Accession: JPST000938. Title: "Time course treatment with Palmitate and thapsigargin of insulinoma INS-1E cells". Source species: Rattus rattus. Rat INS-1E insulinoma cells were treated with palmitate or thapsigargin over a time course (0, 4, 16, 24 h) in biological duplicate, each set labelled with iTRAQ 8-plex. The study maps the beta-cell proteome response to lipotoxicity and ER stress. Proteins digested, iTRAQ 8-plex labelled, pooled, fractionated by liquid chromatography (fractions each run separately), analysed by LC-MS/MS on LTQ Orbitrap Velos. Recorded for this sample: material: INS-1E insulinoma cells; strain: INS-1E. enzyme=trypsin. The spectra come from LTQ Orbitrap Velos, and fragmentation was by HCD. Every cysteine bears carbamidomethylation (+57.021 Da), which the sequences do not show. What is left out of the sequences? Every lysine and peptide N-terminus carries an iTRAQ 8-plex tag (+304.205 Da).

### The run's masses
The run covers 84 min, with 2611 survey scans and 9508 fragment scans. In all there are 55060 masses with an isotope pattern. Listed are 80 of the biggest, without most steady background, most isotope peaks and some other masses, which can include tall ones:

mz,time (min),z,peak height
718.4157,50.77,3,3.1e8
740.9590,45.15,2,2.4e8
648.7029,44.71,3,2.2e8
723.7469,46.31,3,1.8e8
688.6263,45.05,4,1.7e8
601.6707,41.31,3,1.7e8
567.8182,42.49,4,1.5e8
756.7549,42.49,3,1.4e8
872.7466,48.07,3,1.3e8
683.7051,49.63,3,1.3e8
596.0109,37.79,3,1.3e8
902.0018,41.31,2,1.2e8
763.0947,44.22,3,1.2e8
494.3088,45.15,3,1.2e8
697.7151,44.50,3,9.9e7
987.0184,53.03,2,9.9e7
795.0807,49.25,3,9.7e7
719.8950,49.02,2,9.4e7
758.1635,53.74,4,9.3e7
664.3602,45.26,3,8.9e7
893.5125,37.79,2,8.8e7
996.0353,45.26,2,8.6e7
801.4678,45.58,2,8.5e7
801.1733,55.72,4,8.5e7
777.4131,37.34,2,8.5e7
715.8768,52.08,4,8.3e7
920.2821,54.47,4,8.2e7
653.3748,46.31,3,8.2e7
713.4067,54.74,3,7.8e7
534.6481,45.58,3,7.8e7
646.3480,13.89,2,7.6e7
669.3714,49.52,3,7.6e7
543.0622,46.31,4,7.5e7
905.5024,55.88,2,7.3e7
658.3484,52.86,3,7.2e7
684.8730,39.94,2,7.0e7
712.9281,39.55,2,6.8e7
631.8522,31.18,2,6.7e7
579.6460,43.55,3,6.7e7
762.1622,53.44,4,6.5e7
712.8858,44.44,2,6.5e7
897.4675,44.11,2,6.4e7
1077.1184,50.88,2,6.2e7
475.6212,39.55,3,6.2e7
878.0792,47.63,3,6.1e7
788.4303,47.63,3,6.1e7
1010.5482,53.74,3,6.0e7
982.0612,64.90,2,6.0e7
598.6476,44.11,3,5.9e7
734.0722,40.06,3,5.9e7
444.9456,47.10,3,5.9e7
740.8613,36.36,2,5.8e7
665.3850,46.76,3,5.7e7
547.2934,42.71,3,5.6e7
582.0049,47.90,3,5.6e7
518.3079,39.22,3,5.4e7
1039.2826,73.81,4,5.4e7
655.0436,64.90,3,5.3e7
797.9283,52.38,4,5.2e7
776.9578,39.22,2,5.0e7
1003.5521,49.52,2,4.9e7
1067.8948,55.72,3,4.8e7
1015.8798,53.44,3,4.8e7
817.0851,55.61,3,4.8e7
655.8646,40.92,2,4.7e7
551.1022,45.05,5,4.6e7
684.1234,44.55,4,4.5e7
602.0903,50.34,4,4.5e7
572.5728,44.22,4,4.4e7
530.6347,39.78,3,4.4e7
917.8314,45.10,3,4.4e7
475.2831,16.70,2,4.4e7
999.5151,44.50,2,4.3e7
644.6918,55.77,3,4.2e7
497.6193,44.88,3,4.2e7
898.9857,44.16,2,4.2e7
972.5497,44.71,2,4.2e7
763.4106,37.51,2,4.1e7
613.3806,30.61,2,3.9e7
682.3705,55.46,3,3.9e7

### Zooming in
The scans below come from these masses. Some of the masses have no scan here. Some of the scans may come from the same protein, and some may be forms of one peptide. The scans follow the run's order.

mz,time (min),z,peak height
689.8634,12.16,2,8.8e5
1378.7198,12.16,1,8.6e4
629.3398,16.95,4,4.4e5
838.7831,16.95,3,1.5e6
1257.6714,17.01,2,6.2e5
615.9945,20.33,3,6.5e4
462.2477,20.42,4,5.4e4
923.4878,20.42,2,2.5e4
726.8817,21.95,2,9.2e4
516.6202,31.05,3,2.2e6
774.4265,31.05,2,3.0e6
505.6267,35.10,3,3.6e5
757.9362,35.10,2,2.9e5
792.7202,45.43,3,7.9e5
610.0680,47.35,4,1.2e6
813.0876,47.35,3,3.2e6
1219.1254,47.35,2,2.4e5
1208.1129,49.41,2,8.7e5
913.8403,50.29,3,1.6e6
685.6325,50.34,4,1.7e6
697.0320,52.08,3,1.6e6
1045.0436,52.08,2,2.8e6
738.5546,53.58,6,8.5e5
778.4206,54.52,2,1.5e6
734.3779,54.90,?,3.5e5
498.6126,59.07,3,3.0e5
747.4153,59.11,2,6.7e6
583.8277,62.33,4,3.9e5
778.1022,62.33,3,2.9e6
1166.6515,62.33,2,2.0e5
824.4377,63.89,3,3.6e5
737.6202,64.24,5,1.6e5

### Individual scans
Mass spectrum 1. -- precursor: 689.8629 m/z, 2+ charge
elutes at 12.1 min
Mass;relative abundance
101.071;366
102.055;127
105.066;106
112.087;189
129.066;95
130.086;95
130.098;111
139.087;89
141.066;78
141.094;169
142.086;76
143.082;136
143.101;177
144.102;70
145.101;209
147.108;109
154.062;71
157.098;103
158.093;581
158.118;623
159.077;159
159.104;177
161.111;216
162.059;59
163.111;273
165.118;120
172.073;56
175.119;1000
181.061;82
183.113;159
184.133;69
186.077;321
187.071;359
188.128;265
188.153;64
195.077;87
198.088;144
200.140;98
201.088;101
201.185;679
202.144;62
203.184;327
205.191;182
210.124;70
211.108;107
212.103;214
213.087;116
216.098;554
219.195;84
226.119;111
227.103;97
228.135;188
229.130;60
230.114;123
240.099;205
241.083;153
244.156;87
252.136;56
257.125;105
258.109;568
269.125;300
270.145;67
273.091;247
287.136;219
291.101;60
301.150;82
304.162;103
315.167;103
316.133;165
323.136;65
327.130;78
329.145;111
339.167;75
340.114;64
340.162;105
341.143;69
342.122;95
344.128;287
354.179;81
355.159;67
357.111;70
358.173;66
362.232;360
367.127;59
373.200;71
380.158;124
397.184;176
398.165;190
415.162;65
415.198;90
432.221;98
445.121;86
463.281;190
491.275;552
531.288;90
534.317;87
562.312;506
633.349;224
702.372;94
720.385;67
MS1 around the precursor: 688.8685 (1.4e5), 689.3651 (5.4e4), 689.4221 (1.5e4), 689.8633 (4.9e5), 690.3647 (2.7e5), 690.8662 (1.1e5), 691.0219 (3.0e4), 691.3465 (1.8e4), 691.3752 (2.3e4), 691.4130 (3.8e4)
Top candidate: GEAASQVQER [0.99]
From: Dystonin (Dst, A0A8I5ZQD4, Rattus norvegicus)
Identified fragments: 175.119: y1, 304.162: y2, 432.221: y3, 531.288: y4, 362.232: b1, 491.275: b2, 562.312: b3, 633.349: b4, 720.385: b5, 158.093: y1-NH3, 287.136: y2-NH3, 415.198: y3-NH3, 702.372: b5-H2O, 463.281: a2, 534.317: a3, 212.103: int(AAS-H2O), 230.114: int(AAS), 315.167: int(SQV), 358.173: int(AASQ), 101.071: immonium Q, 102.055: immonium E, 112.087: immonium R-NH3

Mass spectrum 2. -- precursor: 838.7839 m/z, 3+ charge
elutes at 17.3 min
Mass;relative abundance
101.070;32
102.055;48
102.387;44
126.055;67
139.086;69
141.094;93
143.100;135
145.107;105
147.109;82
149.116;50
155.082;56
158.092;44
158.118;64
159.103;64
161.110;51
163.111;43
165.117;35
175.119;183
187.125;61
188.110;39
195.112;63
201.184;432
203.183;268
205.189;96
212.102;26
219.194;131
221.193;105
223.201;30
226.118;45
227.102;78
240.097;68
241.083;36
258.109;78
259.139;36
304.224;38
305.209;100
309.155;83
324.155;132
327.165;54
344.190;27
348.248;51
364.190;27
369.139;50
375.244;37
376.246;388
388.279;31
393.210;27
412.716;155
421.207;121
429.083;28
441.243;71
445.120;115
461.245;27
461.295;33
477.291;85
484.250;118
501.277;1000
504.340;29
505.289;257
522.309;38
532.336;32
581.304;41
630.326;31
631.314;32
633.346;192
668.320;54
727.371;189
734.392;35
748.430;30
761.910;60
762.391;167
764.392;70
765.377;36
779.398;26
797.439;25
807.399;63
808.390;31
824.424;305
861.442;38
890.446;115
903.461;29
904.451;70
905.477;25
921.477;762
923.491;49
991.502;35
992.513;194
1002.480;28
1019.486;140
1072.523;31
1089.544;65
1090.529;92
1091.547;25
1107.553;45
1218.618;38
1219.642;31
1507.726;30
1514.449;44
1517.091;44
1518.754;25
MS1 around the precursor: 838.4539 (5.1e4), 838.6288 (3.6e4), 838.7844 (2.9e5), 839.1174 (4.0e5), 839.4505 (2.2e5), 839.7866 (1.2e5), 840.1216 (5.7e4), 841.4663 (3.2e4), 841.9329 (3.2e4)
Top candidate: AEQEQEAKAPPPEPGATR [0.99]
From: Ran-binding protein 3 (Ranbp3, A0A8I5ZVI9, Rattus norvegicus)
Identified fragments: 175.119: y1, 501.277: y5, 630.326: y6, 727.371: y7, 364.190: y7++, 824.424: y8, 412.716: y8++, 921.477: y9, 461.245: y9++, 992.513: y10, 748.430: y12++, 376.246: b1, 505.289: b2, 633.346: b3, 762.391: b4, 890.446: b5, 1019.486: b6, 1090.529: b7, 797.439: b9++, 158.092: y1-NH3, 259.139: y2-NH3, 484.250: y5-NH3, 807.399: y8-NH3, 903.461: y9-H2O, 904.451: y9-NH3, 1072.523: b7-H2O, 477.291: a2, 734.392: a4, 991.502: a6, 155.082: int(PG), 195.112: int(PP), 226.118: int(PGA), 227.102: int(PE), 240.097: int(EQ-H2O), 258.109: int(EQ), 324.155: int(PPE), 327.165: int(PGAT), 421.207: int(PPPE), 504.340: int(AK), 101.070: immonium Q, 102.055: immonium E, 305.209: cleaved tag, 808.390: y8-NH3 isotope, 1091.547: b7 isotope

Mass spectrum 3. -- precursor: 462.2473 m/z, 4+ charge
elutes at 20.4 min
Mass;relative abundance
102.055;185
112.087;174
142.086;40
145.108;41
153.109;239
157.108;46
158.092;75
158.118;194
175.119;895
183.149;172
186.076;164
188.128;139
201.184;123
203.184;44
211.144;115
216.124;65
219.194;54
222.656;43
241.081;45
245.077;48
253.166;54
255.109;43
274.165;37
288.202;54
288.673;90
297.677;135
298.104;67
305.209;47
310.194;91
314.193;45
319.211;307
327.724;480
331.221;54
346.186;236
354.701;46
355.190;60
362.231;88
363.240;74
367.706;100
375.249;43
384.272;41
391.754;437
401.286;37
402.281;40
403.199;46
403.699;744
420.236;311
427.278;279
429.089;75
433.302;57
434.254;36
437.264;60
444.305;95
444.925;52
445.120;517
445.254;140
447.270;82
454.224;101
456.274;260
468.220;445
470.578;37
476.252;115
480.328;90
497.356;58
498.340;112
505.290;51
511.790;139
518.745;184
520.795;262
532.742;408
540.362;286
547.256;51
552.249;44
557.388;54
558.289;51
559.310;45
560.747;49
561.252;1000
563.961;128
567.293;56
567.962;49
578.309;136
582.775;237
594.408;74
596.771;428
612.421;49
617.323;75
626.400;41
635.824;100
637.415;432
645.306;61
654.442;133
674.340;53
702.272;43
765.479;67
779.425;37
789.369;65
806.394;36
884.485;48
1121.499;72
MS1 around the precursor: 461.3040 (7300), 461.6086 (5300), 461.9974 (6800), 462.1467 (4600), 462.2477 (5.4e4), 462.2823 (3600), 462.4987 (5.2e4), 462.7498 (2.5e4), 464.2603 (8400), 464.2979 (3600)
Top candidate: DRDDEEGAPLLRR [0.99]
From: H(+)/Cl(-) exchange transporter 7 (Clcn7, P51799, Rattus norvegicus)
Identified fragments: 175.119: y1, 331.221: y2, 444.305: y3, 222.656: y3++, 557.388: y4, 654.442: y5, 327.724: y5++, 363.240: y6++, 391.754: y7++, 456.274: y8++, 520.795: y9++, 578.309: y10++, 635.824: y11++, 476.252: y12+++, 420.236: b1, 288.673: b2++, 346.186: b3++, 806.394: b4, 403.699: b4++, 468.220: b5++, 532.742: b6++, 1121.499: b7, 561.252: b7++, 596.771: b8++, 645.306: b9++, 157.108: y1-H2O, 158.092: y1-NH3, 314.193: y2-NH3, 427.278: y3-NH3, 540.362: y4-NH3, 637.415: y5-NH3, 319.211: y5-NH3++, 765.479: y7-NH3, 447.270: y8-H2O++, 511.790: y9-H2O++, 559.310: b2-NH3, 674.340: b3-NH3, 789.369: b4-NH3, 552.249: b7-H2O++, 183.149: int(PL-CO), 211.144: int(PL), 245.077: int(DE), 480.328: int(PLLR), 102.055: immonium E, 112.087: immonium R-NH3, 305.209: cleaved tag

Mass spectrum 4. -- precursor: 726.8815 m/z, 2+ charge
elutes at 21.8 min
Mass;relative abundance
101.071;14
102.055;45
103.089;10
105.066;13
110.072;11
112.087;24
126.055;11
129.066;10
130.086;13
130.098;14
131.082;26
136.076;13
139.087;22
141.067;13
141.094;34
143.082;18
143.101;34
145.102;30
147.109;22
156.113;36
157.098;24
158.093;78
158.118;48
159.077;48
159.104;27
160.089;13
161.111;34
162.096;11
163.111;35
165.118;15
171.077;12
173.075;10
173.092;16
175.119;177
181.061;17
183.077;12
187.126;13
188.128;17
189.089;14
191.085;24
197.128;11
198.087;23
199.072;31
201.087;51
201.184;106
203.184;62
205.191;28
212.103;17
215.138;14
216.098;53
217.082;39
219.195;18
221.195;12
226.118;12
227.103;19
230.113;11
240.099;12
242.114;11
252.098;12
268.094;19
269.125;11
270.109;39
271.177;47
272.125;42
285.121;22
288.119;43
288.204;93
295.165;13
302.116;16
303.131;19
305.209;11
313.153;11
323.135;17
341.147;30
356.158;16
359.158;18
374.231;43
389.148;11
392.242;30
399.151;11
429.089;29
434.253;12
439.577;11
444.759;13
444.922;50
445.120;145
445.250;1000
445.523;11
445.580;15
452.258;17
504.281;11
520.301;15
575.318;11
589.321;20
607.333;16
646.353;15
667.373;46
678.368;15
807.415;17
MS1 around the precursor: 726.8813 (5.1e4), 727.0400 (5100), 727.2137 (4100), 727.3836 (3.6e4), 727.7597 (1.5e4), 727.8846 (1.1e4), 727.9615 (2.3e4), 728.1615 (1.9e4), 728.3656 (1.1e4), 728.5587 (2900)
Top candidate: SQSAEAASELR [0.99]
From: WASH complex subunit 2C (Washc2c, A0ABK0M8B0, Rattus norvegicus)
Identified fragments: 175.119: y1, 288.204: y2, 504.281: y4, 575.318: y5, 646.353: y6, 392.242: b1, 520.301: b2, 607.333: b3, 678.368: b4, 807.415: b5, 158.093: y1-NH3, 271.177: y2-NH3, 589.321: b3-H2O, 101.071: immonium Q, 102.055: immonium E, 112.087: immonium R-NH3, 305.209: cleaved tag

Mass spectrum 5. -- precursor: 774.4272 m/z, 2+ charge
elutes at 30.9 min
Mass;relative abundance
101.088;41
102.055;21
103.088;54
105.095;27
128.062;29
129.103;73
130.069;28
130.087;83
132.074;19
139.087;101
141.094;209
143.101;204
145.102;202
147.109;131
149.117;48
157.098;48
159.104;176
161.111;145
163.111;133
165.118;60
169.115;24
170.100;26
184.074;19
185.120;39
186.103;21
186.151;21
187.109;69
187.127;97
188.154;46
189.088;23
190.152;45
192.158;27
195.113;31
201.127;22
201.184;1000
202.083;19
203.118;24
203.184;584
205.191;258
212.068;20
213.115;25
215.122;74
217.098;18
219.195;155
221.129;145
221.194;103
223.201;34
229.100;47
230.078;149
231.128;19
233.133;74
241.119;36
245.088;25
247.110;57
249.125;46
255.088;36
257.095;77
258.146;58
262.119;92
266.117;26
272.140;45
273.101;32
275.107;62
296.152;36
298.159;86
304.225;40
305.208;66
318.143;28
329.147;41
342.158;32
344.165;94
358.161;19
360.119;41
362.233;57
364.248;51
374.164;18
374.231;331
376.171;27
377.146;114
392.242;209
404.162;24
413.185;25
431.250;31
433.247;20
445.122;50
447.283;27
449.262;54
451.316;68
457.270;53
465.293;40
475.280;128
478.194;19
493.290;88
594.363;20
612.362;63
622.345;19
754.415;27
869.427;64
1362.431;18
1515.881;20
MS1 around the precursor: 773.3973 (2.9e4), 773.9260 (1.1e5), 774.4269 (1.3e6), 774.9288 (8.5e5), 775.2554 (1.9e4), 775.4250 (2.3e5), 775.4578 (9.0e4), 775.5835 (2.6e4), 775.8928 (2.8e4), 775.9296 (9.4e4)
Top candidate: STFNDVEK [0.90]
From: Activity-dependent neuroprotector homeobox protein (Adnp, Q9JKL8, Rattus norvegicus)
Identified fragments: 451.316: y1, 392.242: b1, 493.290: b2, 869.427: b5, 475.280: b2-H2O, 622.345: b3-H2O, 364.248: a1, 465.293: a2, 612.362: a3, 102.055: immonium E, 305.208: cleaved tag

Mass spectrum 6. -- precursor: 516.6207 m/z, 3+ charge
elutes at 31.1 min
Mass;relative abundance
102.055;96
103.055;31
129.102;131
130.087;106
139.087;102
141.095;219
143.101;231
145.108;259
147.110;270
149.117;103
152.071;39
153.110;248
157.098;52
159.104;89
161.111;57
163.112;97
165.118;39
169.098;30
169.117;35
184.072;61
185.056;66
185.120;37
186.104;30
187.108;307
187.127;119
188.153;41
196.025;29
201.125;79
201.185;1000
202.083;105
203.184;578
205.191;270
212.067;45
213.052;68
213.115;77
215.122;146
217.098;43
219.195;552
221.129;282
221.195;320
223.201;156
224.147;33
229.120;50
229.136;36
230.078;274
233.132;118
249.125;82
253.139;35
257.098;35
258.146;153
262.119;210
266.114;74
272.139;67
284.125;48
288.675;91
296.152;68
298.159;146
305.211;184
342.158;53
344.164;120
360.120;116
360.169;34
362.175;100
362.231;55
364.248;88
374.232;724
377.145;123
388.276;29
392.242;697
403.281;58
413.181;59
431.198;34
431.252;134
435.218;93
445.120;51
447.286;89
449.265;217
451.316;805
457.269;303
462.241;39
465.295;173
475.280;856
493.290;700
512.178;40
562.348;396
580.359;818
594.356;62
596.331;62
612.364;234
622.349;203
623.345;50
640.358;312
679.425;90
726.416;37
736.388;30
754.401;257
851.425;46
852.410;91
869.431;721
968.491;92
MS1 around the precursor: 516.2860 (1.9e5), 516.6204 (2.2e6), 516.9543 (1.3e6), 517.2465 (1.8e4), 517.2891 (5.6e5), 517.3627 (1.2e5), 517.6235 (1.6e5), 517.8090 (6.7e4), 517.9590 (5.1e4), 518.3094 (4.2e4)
The same neutral mass as scan 5, in a different charge state and at about the same time. The peaks in common include that scan's b1, b2, b5 and y1.
Top candidate: STFNDVEK [0.99]
From: Activity-dependent neuroprotector homeobox protein (Adnp, Q9JKL8, Rattus norvegicus)
Identified fragments: 451.316: y1, 580.359: y2, 679.425: y3, 392.242: b1, 493.290: b2, 640.358: b3, 754.401: b4, 869.431: b5, 968.491: b6, 562.348: y2-H2O, 475.280: b2-H2O, 622.349: b3-H2O, 736.388: b4-H2O, 364.248: a1, 465.295: a2, 612.364: a3, 726.416: a4, 377.145: int(FND), 102.055: immonium E, 305.211: cleaved tag, 623.345: b3-H2O isotope

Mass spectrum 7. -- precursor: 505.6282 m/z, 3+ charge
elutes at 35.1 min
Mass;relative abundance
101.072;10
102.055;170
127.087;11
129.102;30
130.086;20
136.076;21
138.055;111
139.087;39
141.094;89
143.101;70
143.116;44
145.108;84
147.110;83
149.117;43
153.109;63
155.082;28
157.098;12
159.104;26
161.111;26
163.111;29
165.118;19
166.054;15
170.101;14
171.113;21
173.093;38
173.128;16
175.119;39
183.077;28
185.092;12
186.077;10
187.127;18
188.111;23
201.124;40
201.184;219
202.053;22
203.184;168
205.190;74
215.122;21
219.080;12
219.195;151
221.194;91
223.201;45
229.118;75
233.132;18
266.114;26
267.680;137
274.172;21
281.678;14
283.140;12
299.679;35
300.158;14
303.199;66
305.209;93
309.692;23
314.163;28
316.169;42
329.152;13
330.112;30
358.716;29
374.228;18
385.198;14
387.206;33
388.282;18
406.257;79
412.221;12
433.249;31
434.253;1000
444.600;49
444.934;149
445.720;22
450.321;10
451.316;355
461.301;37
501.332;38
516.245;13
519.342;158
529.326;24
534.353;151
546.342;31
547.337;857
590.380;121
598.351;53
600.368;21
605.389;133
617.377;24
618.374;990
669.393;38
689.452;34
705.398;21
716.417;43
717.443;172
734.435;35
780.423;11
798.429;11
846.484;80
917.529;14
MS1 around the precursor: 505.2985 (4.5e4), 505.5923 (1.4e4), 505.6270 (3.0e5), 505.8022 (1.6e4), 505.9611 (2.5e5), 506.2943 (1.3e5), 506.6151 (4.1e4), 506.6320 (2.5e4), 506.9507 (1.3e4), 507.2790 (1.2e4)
Top candidate: ELAVEAM[Oxidation]K [0.99]
From: Filamin binding LIM protein 1 (Fblim1, A0ABK0LP70, Rattus norvegicus)
Identified fragments: 451.316: y1, 598.351: y2, 299.679: y2++, 669.393: y3, 798.429: y4, 434.253: b1, 547.337: b2, 618.374: b3, 717.443: b4, 846.484: b5, 917.529: b6, 534.353: y2-CH4SO, 267.680: y2-CH4SO++, 605.389: y3-CH4SO, 734.435: y4-CH4SO, 780.423: y4-H2O, 529.326: b2-H2O, 600.368: b3-H2O, 406.257: a1, 519.342: a2, 590.380: a3, 689.452: a4, 143.116: int(AV-CO), 171.113: int(AV), 201.124: int(VE-CO), 219.080: int(AM[Oxidation]), 229.118: int(VE), 300.158: int(AVE), 102.055: immonium E, 305.209: cleaved tag

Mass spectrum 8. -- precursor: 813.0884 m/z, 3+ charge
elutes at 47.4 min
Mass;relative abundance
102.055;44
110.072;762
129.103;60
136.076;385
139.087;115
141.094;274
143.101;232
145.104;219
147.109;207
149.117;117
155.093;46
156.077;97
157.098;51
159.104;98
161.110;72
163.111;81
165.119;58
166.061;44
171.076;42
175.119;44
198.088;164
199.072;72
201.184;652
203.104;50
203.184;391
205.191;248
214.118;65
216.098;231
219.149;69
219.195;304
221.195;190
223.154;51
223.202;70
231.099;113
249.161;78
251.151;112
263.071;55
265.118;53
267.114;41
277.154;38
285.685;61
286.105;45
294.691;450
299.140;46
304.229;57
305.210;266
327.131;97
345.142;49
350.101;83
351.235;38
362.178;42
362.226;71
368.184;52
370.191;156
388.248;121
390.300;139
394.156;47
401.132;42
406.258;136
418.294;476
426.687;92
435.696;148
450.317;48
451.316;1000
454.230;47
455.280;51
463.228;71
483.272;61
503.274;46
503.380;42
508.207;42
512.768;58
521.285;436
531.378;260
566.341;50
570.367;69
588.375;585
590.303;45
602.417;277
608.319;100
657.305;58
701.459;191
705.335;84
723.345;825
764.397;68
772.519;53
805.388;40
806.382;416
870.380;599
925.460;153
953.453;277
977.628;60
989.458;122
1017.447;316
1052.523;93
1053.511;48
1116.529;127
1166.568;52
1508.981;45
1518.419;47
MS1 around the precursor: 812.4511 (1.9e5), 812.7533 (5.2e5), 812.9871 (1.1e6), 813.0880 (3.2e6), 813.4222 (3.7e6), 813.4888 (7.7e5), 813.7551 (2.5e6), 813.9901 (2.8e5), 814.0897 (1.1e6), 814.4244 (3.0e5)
Top candidate: TDSDM[Oxidation]FVNTEYLIHK [0.99]
From: Hexosyltransferase (B3galt2, A6ICN8, Rattus norvegicus)
Identified fragments: 451.316: y1, 588.375: y2, 294.691: y2++, 701.459: y3, 351.235: y3++, 406.258: b1, 521.285: b2, 608.319: b3, 723.345: b4, 870.380: b5, 1017.447: b6, 570.367: y2-H2O, 503.274: b2-H2O, 590.303: b3-H2O, 705.335: b4-H2O, 806.382: b5-CH4SO, 953.453: b6-CH4SO, 1052.523: b7-CH4SO, 1166.568: b8-CH4SO, 989.458: a6, 327.131: int(NTE-H2O), 345.142: int(NTE), 350.101: int(SDM[Oxidation]), 394.156: int(TEY), 508.207: int(NTEY), 102.055: immonium E, 110.072: immonium H, 136.076: immonium Y, 305.210: cleaved tag, 1053.511: b7-CH4SO isotope

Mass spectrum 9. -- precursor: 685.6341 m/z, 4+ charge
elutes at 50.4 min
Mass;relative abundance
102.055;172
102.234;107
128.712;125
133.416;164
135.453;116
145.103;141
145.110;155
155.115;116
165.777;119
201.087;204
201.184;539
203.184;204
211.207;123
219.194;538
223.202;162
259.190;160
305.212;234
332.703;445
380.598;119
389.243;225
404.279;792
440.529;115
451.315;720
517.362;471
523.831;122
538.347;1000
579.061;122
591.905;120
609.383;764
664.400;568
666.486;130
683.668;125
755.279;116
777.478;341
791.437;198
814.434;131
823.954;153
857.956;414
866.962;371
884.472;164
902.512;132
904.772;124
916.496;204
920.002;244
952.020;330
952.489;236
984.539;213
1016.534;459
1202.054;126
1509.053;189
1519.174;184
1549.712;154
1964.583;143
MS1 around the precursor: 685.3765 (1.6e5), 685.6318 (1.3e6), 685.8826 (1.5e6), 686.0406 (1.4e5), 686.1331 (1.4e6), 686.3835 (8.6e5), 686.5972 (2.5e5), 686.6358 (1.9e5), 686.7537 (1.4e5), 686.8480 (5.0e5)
Top candidate: VIM[Oxidation]IVTDGRPQDSVAEVASK [0.99]
From: Matrilin 2 (Matn2, F1LXS3, Rattus norvegicus)
Identified fragments: 451.315: y1, 538.347: y2, 609.383: y3, 404.279: b1, 517.362: b2, 664.400: b3, 777.478: b4, 866.962: b13++, 916.496: b14++, 952.020: b15++, 1016.534: b16++, 814.434: b12-H2O++, 857.956: b13-H2O++, 201.087: int(AE), 102.055: immonium E, 305.212: cleaved tag

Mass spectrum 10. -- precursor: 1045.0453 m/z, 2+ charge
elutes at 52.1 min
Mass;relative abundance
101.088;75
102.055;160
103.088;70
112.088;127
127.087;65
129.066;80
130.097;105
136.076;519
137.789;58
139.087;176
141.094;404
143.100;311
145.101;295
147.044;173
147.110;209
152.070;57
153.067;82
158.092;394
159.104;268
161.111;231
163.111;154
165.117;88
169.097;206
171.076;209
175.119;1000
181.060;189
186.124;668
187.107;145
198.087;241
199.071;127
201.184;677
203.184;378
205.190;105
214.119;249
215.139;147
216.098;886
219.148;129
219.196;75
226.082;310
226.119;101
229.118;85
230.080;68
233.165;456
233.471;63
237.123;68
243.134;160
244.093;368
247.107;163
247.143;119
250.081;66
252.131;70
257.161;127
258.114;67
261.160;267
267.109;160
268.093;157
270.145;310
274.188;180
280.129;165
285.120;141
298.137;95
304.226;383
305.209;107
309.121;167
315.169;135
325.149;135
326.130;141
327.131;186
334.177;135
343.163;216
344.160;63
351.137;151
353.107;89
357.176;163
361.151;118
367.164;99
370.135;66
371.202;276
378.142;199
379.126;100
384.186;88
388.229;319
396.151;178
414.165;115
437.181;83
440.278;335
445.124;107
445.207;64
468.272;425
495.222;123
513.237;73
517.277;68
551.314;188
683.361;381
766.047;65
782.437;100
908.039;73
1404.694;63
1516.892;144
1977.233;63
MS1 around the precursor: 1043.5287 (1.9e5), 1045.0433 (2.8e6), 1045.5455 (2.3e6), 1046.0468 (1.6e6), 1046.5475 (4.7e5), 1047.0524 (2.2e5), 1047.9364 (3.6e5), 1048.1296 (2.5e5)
Top candidate: YTNVENTSVFLENVR [0.99]
From: Calcium uptake protein 3, mitochondrial (Micu3, A0A8I6A2H6, Rattus norvegicus)
Identified fragments: 175.119: y1, 274.188: y2, 388.229: y3, 517.277: y4, 468.272: b1, 683.361: b3, 782.437: b4, 158.092: y1-NH3, 257.161: y2-NH3, 371.202: y3-NH3, 551.314: b2-H2O, 440.278: a1, 315.169: int(TNV), 325.149: int(NVE-H2O), 334.177: int(SVF), 343.163: int(NVE), 357.176: int(LEN), 102.055: immonium E, 112.088: immonium R-NH3, 136.076: immonium Y, 305.209: cleaved tag, 344.160: int(NVE) isotope

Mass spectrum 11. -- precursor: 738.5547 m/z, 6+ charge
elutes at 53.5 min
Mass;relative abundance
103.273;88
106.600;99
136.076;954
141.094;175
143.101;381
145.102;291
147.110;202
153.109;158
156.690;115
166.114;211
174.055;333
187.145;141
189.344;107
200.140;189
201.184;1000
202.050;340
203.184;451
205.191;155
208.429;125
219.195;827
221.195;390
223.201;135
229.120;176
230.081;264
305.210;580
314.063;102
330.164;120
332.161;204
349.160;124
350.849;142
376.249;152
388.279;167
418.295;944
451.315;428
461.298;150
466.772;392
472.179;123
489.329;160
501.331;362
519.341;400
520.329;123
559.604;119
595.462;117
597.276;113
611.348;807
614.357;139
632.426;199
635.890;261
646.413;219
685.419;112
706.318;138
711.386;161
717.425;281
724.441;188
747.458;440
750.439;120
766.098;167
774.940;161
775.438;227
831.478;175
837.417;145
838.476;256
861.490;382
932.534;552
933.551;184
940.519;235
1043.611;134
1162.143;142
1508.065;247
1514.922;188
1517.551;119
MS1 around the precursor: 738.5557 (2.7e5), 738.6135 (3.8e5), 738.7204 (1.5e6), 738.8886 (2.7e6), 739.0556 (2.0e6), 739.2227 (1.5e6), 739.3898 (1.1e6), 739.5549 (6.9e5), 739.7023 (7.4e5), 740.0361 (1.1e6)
Top candidate: unidentified

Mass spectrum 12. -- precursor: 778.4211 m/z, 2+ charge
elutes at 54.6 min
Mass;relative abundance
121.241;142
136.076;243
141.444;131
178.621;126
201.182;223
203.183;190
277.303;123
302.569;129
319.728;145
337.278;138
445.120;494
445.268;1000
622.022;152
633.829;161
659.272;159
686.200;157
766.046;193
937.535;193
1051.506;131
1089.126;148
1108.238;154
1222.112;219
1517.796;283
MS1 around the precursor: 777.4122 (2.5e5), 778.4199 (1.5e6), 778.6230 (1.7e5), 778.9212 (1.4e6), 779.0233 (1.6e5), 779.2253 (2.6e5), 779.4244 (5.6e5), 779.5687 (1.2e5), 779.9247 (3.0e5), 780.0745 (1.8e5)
Top candidate: none found

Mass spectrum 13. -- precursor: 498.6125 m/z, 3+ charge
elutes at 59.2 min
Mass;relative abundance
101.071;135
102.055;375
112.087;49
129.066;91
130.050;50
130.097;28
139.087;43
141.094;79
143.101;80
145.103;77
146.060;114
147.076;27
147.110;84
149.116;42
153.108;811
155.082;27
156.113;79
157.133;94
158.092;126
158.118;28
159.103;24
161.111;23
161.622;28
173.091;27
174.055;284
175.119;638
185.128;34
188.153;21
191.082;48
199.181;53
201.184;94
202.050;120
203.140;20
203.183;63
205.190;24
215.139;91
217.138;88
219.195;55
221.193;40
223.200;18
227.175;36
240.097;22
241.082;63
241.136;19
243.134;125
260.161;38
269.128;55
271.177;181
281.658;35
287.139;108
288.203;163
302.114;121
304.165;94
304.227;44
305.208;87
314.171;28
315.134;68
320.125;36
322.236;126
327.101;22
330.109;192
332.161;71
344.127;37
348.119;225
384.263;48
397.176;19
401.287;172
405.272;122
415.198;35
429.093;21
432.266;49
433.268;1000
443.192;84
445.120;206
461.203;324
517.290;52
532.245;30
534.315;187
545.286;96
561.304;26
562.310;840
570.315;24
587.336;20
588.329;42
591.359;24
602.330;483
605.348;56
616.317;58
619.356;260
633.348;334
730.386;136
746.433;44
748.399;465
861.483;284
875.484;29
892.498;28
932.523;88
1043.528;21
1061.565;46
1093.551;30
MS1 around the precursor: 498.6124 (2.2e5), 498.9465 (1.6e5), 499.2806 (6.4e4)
Top candidate: QEALEW[Dioxidation]LLR [0.90]
From: Xaa-Pro aminopeptidase 1 (Xpnpep1, O54975, Rattus norvegicus)
Identified fragments: 175.119: y1, 288.203: y2, 401.287: y3, 619.356: y4, 748.399: y5, 861.483: y6, 932.523: y7, 1061.565: y8, 433.268: b1, 562.310: b2, 633.348: b3, 746.433: b4, 875.484: b5, 1093.551: b6, 158.092: y1-NH3, 271.177: y2-NH3, 384.263: y3-NH3, 602.330: y4-NH3, 730.386: y5-H2O, 545.286: b2-NH3, 616.317: b3-NH3, 405.272: a1, 534.315: a2, 605.348: a3, 157.133: int(AL-CO), 185.128: int(AL), 199.181: int(LL-CO), 215.139: int(LE-CO), 227.175: int(LL), 243.134: int(LE), 304.165: int(W[Dioxidation]L-CO), 314.171: int(EAL), 320.125: int(EW[Dioxidation]-CO), 330.109: int(EW[Dioxidation]-H2O), 332.161: int(W[Dioxidation]L), 348.119: int(EW[Dioxidation]), 443.192: int(LEW[Dioxidation]-H2O), 461.203: int(LEW[Dioxidation]), 532.245: int(ALEW[Dioxidation]), 101.071: immonium Q, 102.055: immonium E, 112.087: immonium R-NH3, 305.208: cleaved tag

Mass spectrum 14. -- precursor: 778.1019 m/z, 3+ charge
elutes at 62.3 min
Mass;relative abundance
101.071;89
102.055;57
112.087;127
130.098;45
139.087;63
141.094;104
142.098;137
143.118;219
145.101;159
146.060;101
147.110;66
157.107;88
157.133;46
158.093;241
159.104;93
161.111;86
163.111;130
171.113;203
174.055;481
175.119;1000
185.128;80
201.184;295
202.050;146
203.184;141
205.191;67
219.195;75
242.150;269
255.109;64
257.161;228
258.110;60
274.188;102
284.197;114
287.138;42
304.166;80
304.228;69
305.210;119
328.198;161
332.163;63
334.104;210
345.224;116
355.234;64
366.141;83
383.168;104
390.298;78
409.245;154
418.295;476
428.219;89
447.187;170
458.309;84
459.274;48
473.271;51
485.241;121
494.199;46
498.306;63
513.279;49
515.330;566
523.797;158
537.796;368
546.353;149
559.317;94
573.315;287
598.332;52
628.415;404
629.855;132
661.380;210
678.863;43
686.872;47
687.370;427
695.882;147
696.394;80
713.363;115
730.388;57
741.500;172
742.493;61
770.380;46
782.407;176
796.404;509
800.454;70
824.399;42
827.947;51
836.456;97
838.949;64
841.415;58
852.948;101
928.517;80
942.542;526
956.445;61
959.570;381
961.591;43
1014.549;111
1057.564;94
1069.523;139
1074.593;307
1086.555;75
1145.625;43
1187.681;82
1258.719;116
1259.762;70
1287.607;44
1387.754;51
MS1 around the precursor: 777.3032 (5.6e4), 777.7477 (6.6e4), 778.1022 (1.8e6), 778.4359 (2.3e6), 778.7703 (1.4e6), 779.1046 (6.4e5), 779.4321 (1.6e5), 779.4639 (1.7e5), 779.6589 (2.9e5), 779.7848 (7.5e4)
Top candidate: IQDRQEAIDW[Dioxidation]LLGLAVR [0.90]
From: RNA transcription, translation and transport factor protein (Rtraf, Q6QI16, Rattus norvegicus)
Identified fragments: 175.119: y1, 274.188: y2, 345.224: y3, 458.309: y4, 515.330: y5, 628.415: y6, 741.500: y7, 959.570: y8, 1187.681: y10, 1387.754: y12, 836.456: y14++, 418.295: b1, 546.353: b2, 661.380: b3, 409.245: b4++, 473.271: b5++, 1074.593: b6, 537.796: b6++, 1145.625: b7, 573.315: b7++, 1258.719: b8, 629.855: b8++, 687.370: b9++, 796.404: b10++, 852.948: b11++, 157.107: y1-H2O, 158.093: y1-NH3, 257.161: y2-NH3, 328.198: y3-NH3, 498.306: y5-NH3, 942.542: y8-NH3, 827.947: y14-NH3++, 800.454: b4-NH3, 928.517: b5-NH3, 1057.564: b6-NH3, 678.863: b9-NH3++, 390.298: a1, 143.118: int(LG-CO), 157.133: int(AI-CO), 171.113: int(LG), 185.128: int(AI), 242.150: int(GLA), 258.110: int(QE), 284.197: int(LLG), 304.166: int(W[Dioxidation]L-CO), 332.163: int(W[Dioxidation]L), 334.104: int(DW[Dioxidation]), 355.234: int(LGLA), 447.187: int(IDW[Dioxidation]), 485.241: int(RQEA), 101.071: immonium Q, 102.055: immonium E, 112.087: immonium R-NH3, 305.210: cleaved tag, 742.493: y7 isotope

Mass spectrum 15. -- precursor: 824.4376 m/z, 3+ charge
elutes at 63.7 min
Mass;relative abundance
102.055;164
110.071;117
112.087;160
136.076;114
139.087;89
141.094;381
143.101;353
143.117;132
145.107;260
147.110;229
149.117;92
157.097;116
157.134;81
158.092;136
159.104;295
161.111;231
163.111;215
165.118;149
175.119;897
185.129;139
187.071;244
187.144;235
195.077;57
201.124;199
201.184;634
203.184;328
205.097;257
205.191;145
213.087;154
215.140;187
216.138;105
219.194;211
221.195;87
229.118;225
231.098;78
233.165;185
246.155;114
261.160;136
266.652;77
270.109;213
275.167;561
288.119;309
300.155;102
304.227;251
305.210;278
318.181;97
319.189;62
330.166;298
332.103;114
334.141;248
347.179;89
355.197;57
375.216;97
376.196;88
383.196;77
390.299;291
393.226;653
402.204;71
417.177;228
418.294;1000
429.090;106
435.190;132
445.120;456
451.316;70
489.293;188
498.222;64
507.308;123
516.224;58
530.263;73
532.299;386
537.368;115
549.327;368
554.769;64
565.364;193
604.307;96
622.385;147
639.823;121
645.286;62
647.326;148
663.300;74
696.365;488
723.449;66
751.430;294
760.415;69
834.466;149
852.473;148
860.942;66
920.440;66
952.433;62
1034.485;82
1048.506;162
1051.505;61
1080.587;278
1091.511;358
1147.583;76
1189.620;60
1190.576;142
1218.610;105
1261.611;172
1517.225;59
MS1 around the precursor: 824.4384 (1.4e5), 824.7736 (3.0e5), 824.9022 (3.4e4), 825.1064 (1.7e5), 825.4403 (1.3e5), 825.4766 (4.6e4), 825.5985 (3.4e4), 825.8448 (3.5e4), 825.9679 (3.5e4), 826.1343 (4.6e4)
Top candidate: IFGETIDIAVGNCLDRFAR [0.99]
From: tRNA N6-adenosine threonylcarbamoyltransferase (Osgep, Q9WVS2, Rattus norvegicus)
Identified fragments: 175.119: y1, 246.155: y2, 393.226: y3, 549.327: y4, 275.167: y4++, 1051.505: y8, 554.769: y9++, 604.307: y10++, 639.823: y11++, 696.365: y12++, 860.942: y15++, 418.294: b1, 565.364: b2, 622.385: b3, 751.430: b4, 852.473: b5, 1080.587: b7, 158.092: y1-NH3, 375.216: y3-H2O, 376.196: y3-NH3, 532.299: y4-NH3, 266.652: y4-NH3++, 647.326: y5-NH3, 760.415: y6-NH3, 920.440: y7-NH3, 1034.485: y8-NH3, 1091.511: y9-NH3, 1190.576: y10-NH3, 1261.611: y11-NH3, 834.466: b5-H2O, 390.299: a1, 537.368: a2, 157.097: int(VG), 157.134: int(IA-CO), 185.129: int(IA), 187.071: int(GE), 187.144: int(TI-CO), 201.124: int(ID-CO), 205.097: int(FG), 213.087: int(ET-H2O), 215.140: int(TI), 229.118: int(ID), 231.098: int(ET), 270.109: int(GET-H2O), 288.119: int(GET), 300.155: int(DIA), 330.166: int(TID), 332.103: int(GNC), 334.141: int(FGE), 435.190: int(FGET), 102.055: immonium E, 112.087: immonium R-NH3, 305.210: cleaved tag

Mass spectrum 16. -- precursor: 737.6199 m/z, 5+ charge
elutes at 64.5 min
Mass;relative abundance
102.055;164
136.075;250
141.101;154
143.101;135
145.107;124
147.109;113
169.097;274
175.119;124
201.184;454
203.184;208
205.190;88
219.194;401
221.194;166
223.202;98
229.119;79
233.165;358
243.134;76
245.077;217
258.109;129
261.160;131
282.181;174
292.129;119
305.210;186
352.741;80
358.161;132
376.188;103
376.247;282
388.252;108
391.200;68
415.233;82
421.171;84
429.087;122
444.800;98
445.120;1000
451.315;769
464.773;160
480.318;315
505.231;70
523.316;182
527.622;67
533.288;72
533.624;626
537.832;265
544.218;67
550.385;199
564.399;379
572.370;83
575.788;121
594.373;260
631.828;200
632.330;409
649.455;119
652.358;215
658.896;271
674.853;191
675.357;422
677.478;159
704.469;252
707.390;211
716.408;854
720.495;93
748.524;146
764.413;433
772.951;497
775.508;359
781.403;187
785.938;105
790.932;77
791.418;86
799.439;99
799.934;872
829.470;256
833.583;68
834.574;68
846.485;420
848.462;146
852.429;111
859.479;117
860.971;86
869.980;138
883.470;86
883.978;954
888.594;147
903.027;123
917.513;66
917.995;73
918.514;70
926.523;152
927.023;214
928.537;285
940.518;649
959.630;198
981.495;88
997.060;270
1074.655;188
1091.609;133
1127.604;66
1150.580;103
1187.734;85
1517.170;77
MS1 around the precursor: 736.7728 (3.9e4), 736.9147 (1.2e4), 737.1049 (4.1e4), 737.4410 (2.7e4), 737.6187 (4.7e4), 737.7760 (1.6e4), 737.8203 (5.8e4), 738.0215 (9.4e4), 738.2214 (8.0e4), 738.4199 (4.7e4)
Top candidate: AFEEAEKNAPAIIFIDELDAIAPKR [0.99]
From: Transitional endoplasmic reticulum ATPase (Vcp, P46462, Rattus norvegicus)
Identified fragments: 175.119: y1, 704.469: y3, 352.741: y3++, 775.508: y4, 388.252: y4++, 888.594: y5, 444.800: y5++, 959.630: y6, 480.318: y6++, 1074.655: y7, 537.832: y7++, 1187.734: y8, 594.373: y8++, 658.896: y9++, 716.408: y10++, 772.951: y11++, 846.485: y12++, 903.027: y13++, 376.247: b1, 523.316: b2, 652.358: b3, 781.403: b4, 852.429: b5, 707.390: b7++, 764.413: b8++, 799.934: b9++, 848.462: b10++, 883.978: b11++, 940.518: b12++, 997.060: b13++, 790.932: b9-H2O++, 791.418: b9-NH3++, 141.101: int(AP-CO), 169.097: int(AP), 229.119: int(ID), 233.165: int(IF-CO), 243.134: int(EL), 245.077: int(DE), 261.160: int(IF), 282.181: int(PAI), 358.161: int(IDE), 376.188: int(FID), 505.231: int(FIDE), 102.055: immonium E, 305.210: cleaved tag

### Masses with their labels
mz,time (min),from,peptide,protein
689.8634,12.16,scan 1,GEAASQVQER,Dst
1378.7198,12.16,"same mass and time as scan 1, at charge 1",GEAASQVQER,Dst
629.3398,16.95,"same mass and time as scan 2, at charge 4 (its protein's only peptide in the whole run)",AEQEQEAKAPPPEPGATR,Ranbp3 (rests on one peptide)
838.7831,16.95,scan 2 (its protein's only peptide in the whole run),AEQEQEAKAPPPEPGATR,Ranbp3 (rests on one peptide)
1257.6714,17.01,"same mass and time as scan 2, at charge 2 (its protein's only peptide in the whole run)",AEQEQEAKAPPPEPGATR,Ranbp3 (rests on one peptide)
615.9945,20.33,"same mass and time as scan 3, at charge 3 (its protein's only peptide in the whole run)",DRDDEEGAPLLRR,Clcn7 (rests on one peptide)
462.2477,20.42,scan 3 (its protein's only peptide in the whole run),DRDDEEGAPLLRR,Clcn7 (rests on one peptide)
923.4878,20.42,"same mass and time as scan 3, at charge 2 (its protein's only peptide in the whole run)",DRDDEEGAPLLRR,Clcn7 (rests on one peptide)
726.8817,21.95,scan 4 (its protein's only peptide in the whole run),SQSAEAASELR,Washc2c (rests on one peptide)
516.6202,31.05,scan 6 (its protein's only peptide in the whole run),STFNDVEK,Adnp (rests on one peptide)
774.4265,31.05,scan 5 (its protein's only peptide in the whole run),STFNDVEK,Adnp (rests on one peptide)
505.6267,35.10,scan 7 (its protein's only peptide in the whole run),ELAVEAM[Oxidation]K,Fblim1 (rests on one peptide)
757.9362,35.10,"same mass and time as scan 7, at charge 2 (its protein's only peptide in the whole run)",ELAVEAM[Oxidation]K,Fblim1 (rests on one peptide)
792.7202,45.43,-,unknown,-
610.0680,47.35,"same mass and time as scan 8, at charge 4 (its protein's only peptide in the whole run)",TDSDM[Oxidation]FVNTEYLIHK,B3galt2 (rests on one peptide)
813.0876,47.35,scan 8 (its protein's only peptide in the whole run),TDSDM[Oxidation]FVNTEYLIHK,B3galt2 (rests on one peptide)
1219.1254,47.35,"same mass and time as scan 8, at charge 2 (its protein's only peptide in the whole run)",TDSDM[Oxidation]FVNTEYLIHK,B3galt2 (rests on one peptide)
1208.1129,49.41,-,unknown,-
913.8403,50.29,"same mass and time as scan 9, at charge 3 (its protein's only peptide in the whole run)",VIM[Oxidation]IVTDGRPQDSVAEVASK,Matn2 (rests on one peptide)
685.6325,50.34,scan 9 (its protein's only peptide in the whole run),VIM[Oxidation]IVTDGRPQDSVAEVASK,Matn2 (rests on one peptide)
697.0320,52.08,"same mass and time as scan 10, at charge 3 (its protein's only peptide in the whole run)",YTNVENTSVFLENVR,Micu3 (rests on one peptide)
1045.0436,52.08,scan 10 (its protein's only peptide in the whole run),YTNVENTSVFLENVR,Micu3 (rests on one peptide)
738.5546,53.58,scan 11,unknown,-
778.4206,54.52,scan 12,unknown,-
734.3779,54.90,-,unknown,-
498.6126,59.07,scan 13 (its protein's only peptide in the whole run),QEALEW[Dioxidation]LLR,Xpnpep1 (rests on one peptide)
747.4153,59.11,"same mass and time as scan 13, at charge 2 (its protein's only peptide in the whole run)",QEALEW[Dioxidation]LLR,Xpnpep1 (rests on one peptide)
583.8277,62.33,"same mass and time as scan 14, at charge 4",IQDRQEAIDW[Dioxidation]LLGLAVR,Rtraf
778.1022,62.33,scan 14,IQDRQEAIDW[Dioxidation]LLGLAVR,Rtraf
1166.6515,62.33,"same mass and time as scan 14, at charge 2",IQDRQEAIDW[Dioxidation]LLGLAVR,Rtraf
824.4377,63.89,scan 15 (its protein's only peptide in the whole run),IFGETIDIAVGNCLDRFAR,Osgep (rests on one peptide)
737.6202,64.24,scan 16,AFEEAEKNAPAIIFIDELDAIAPKR,Vcp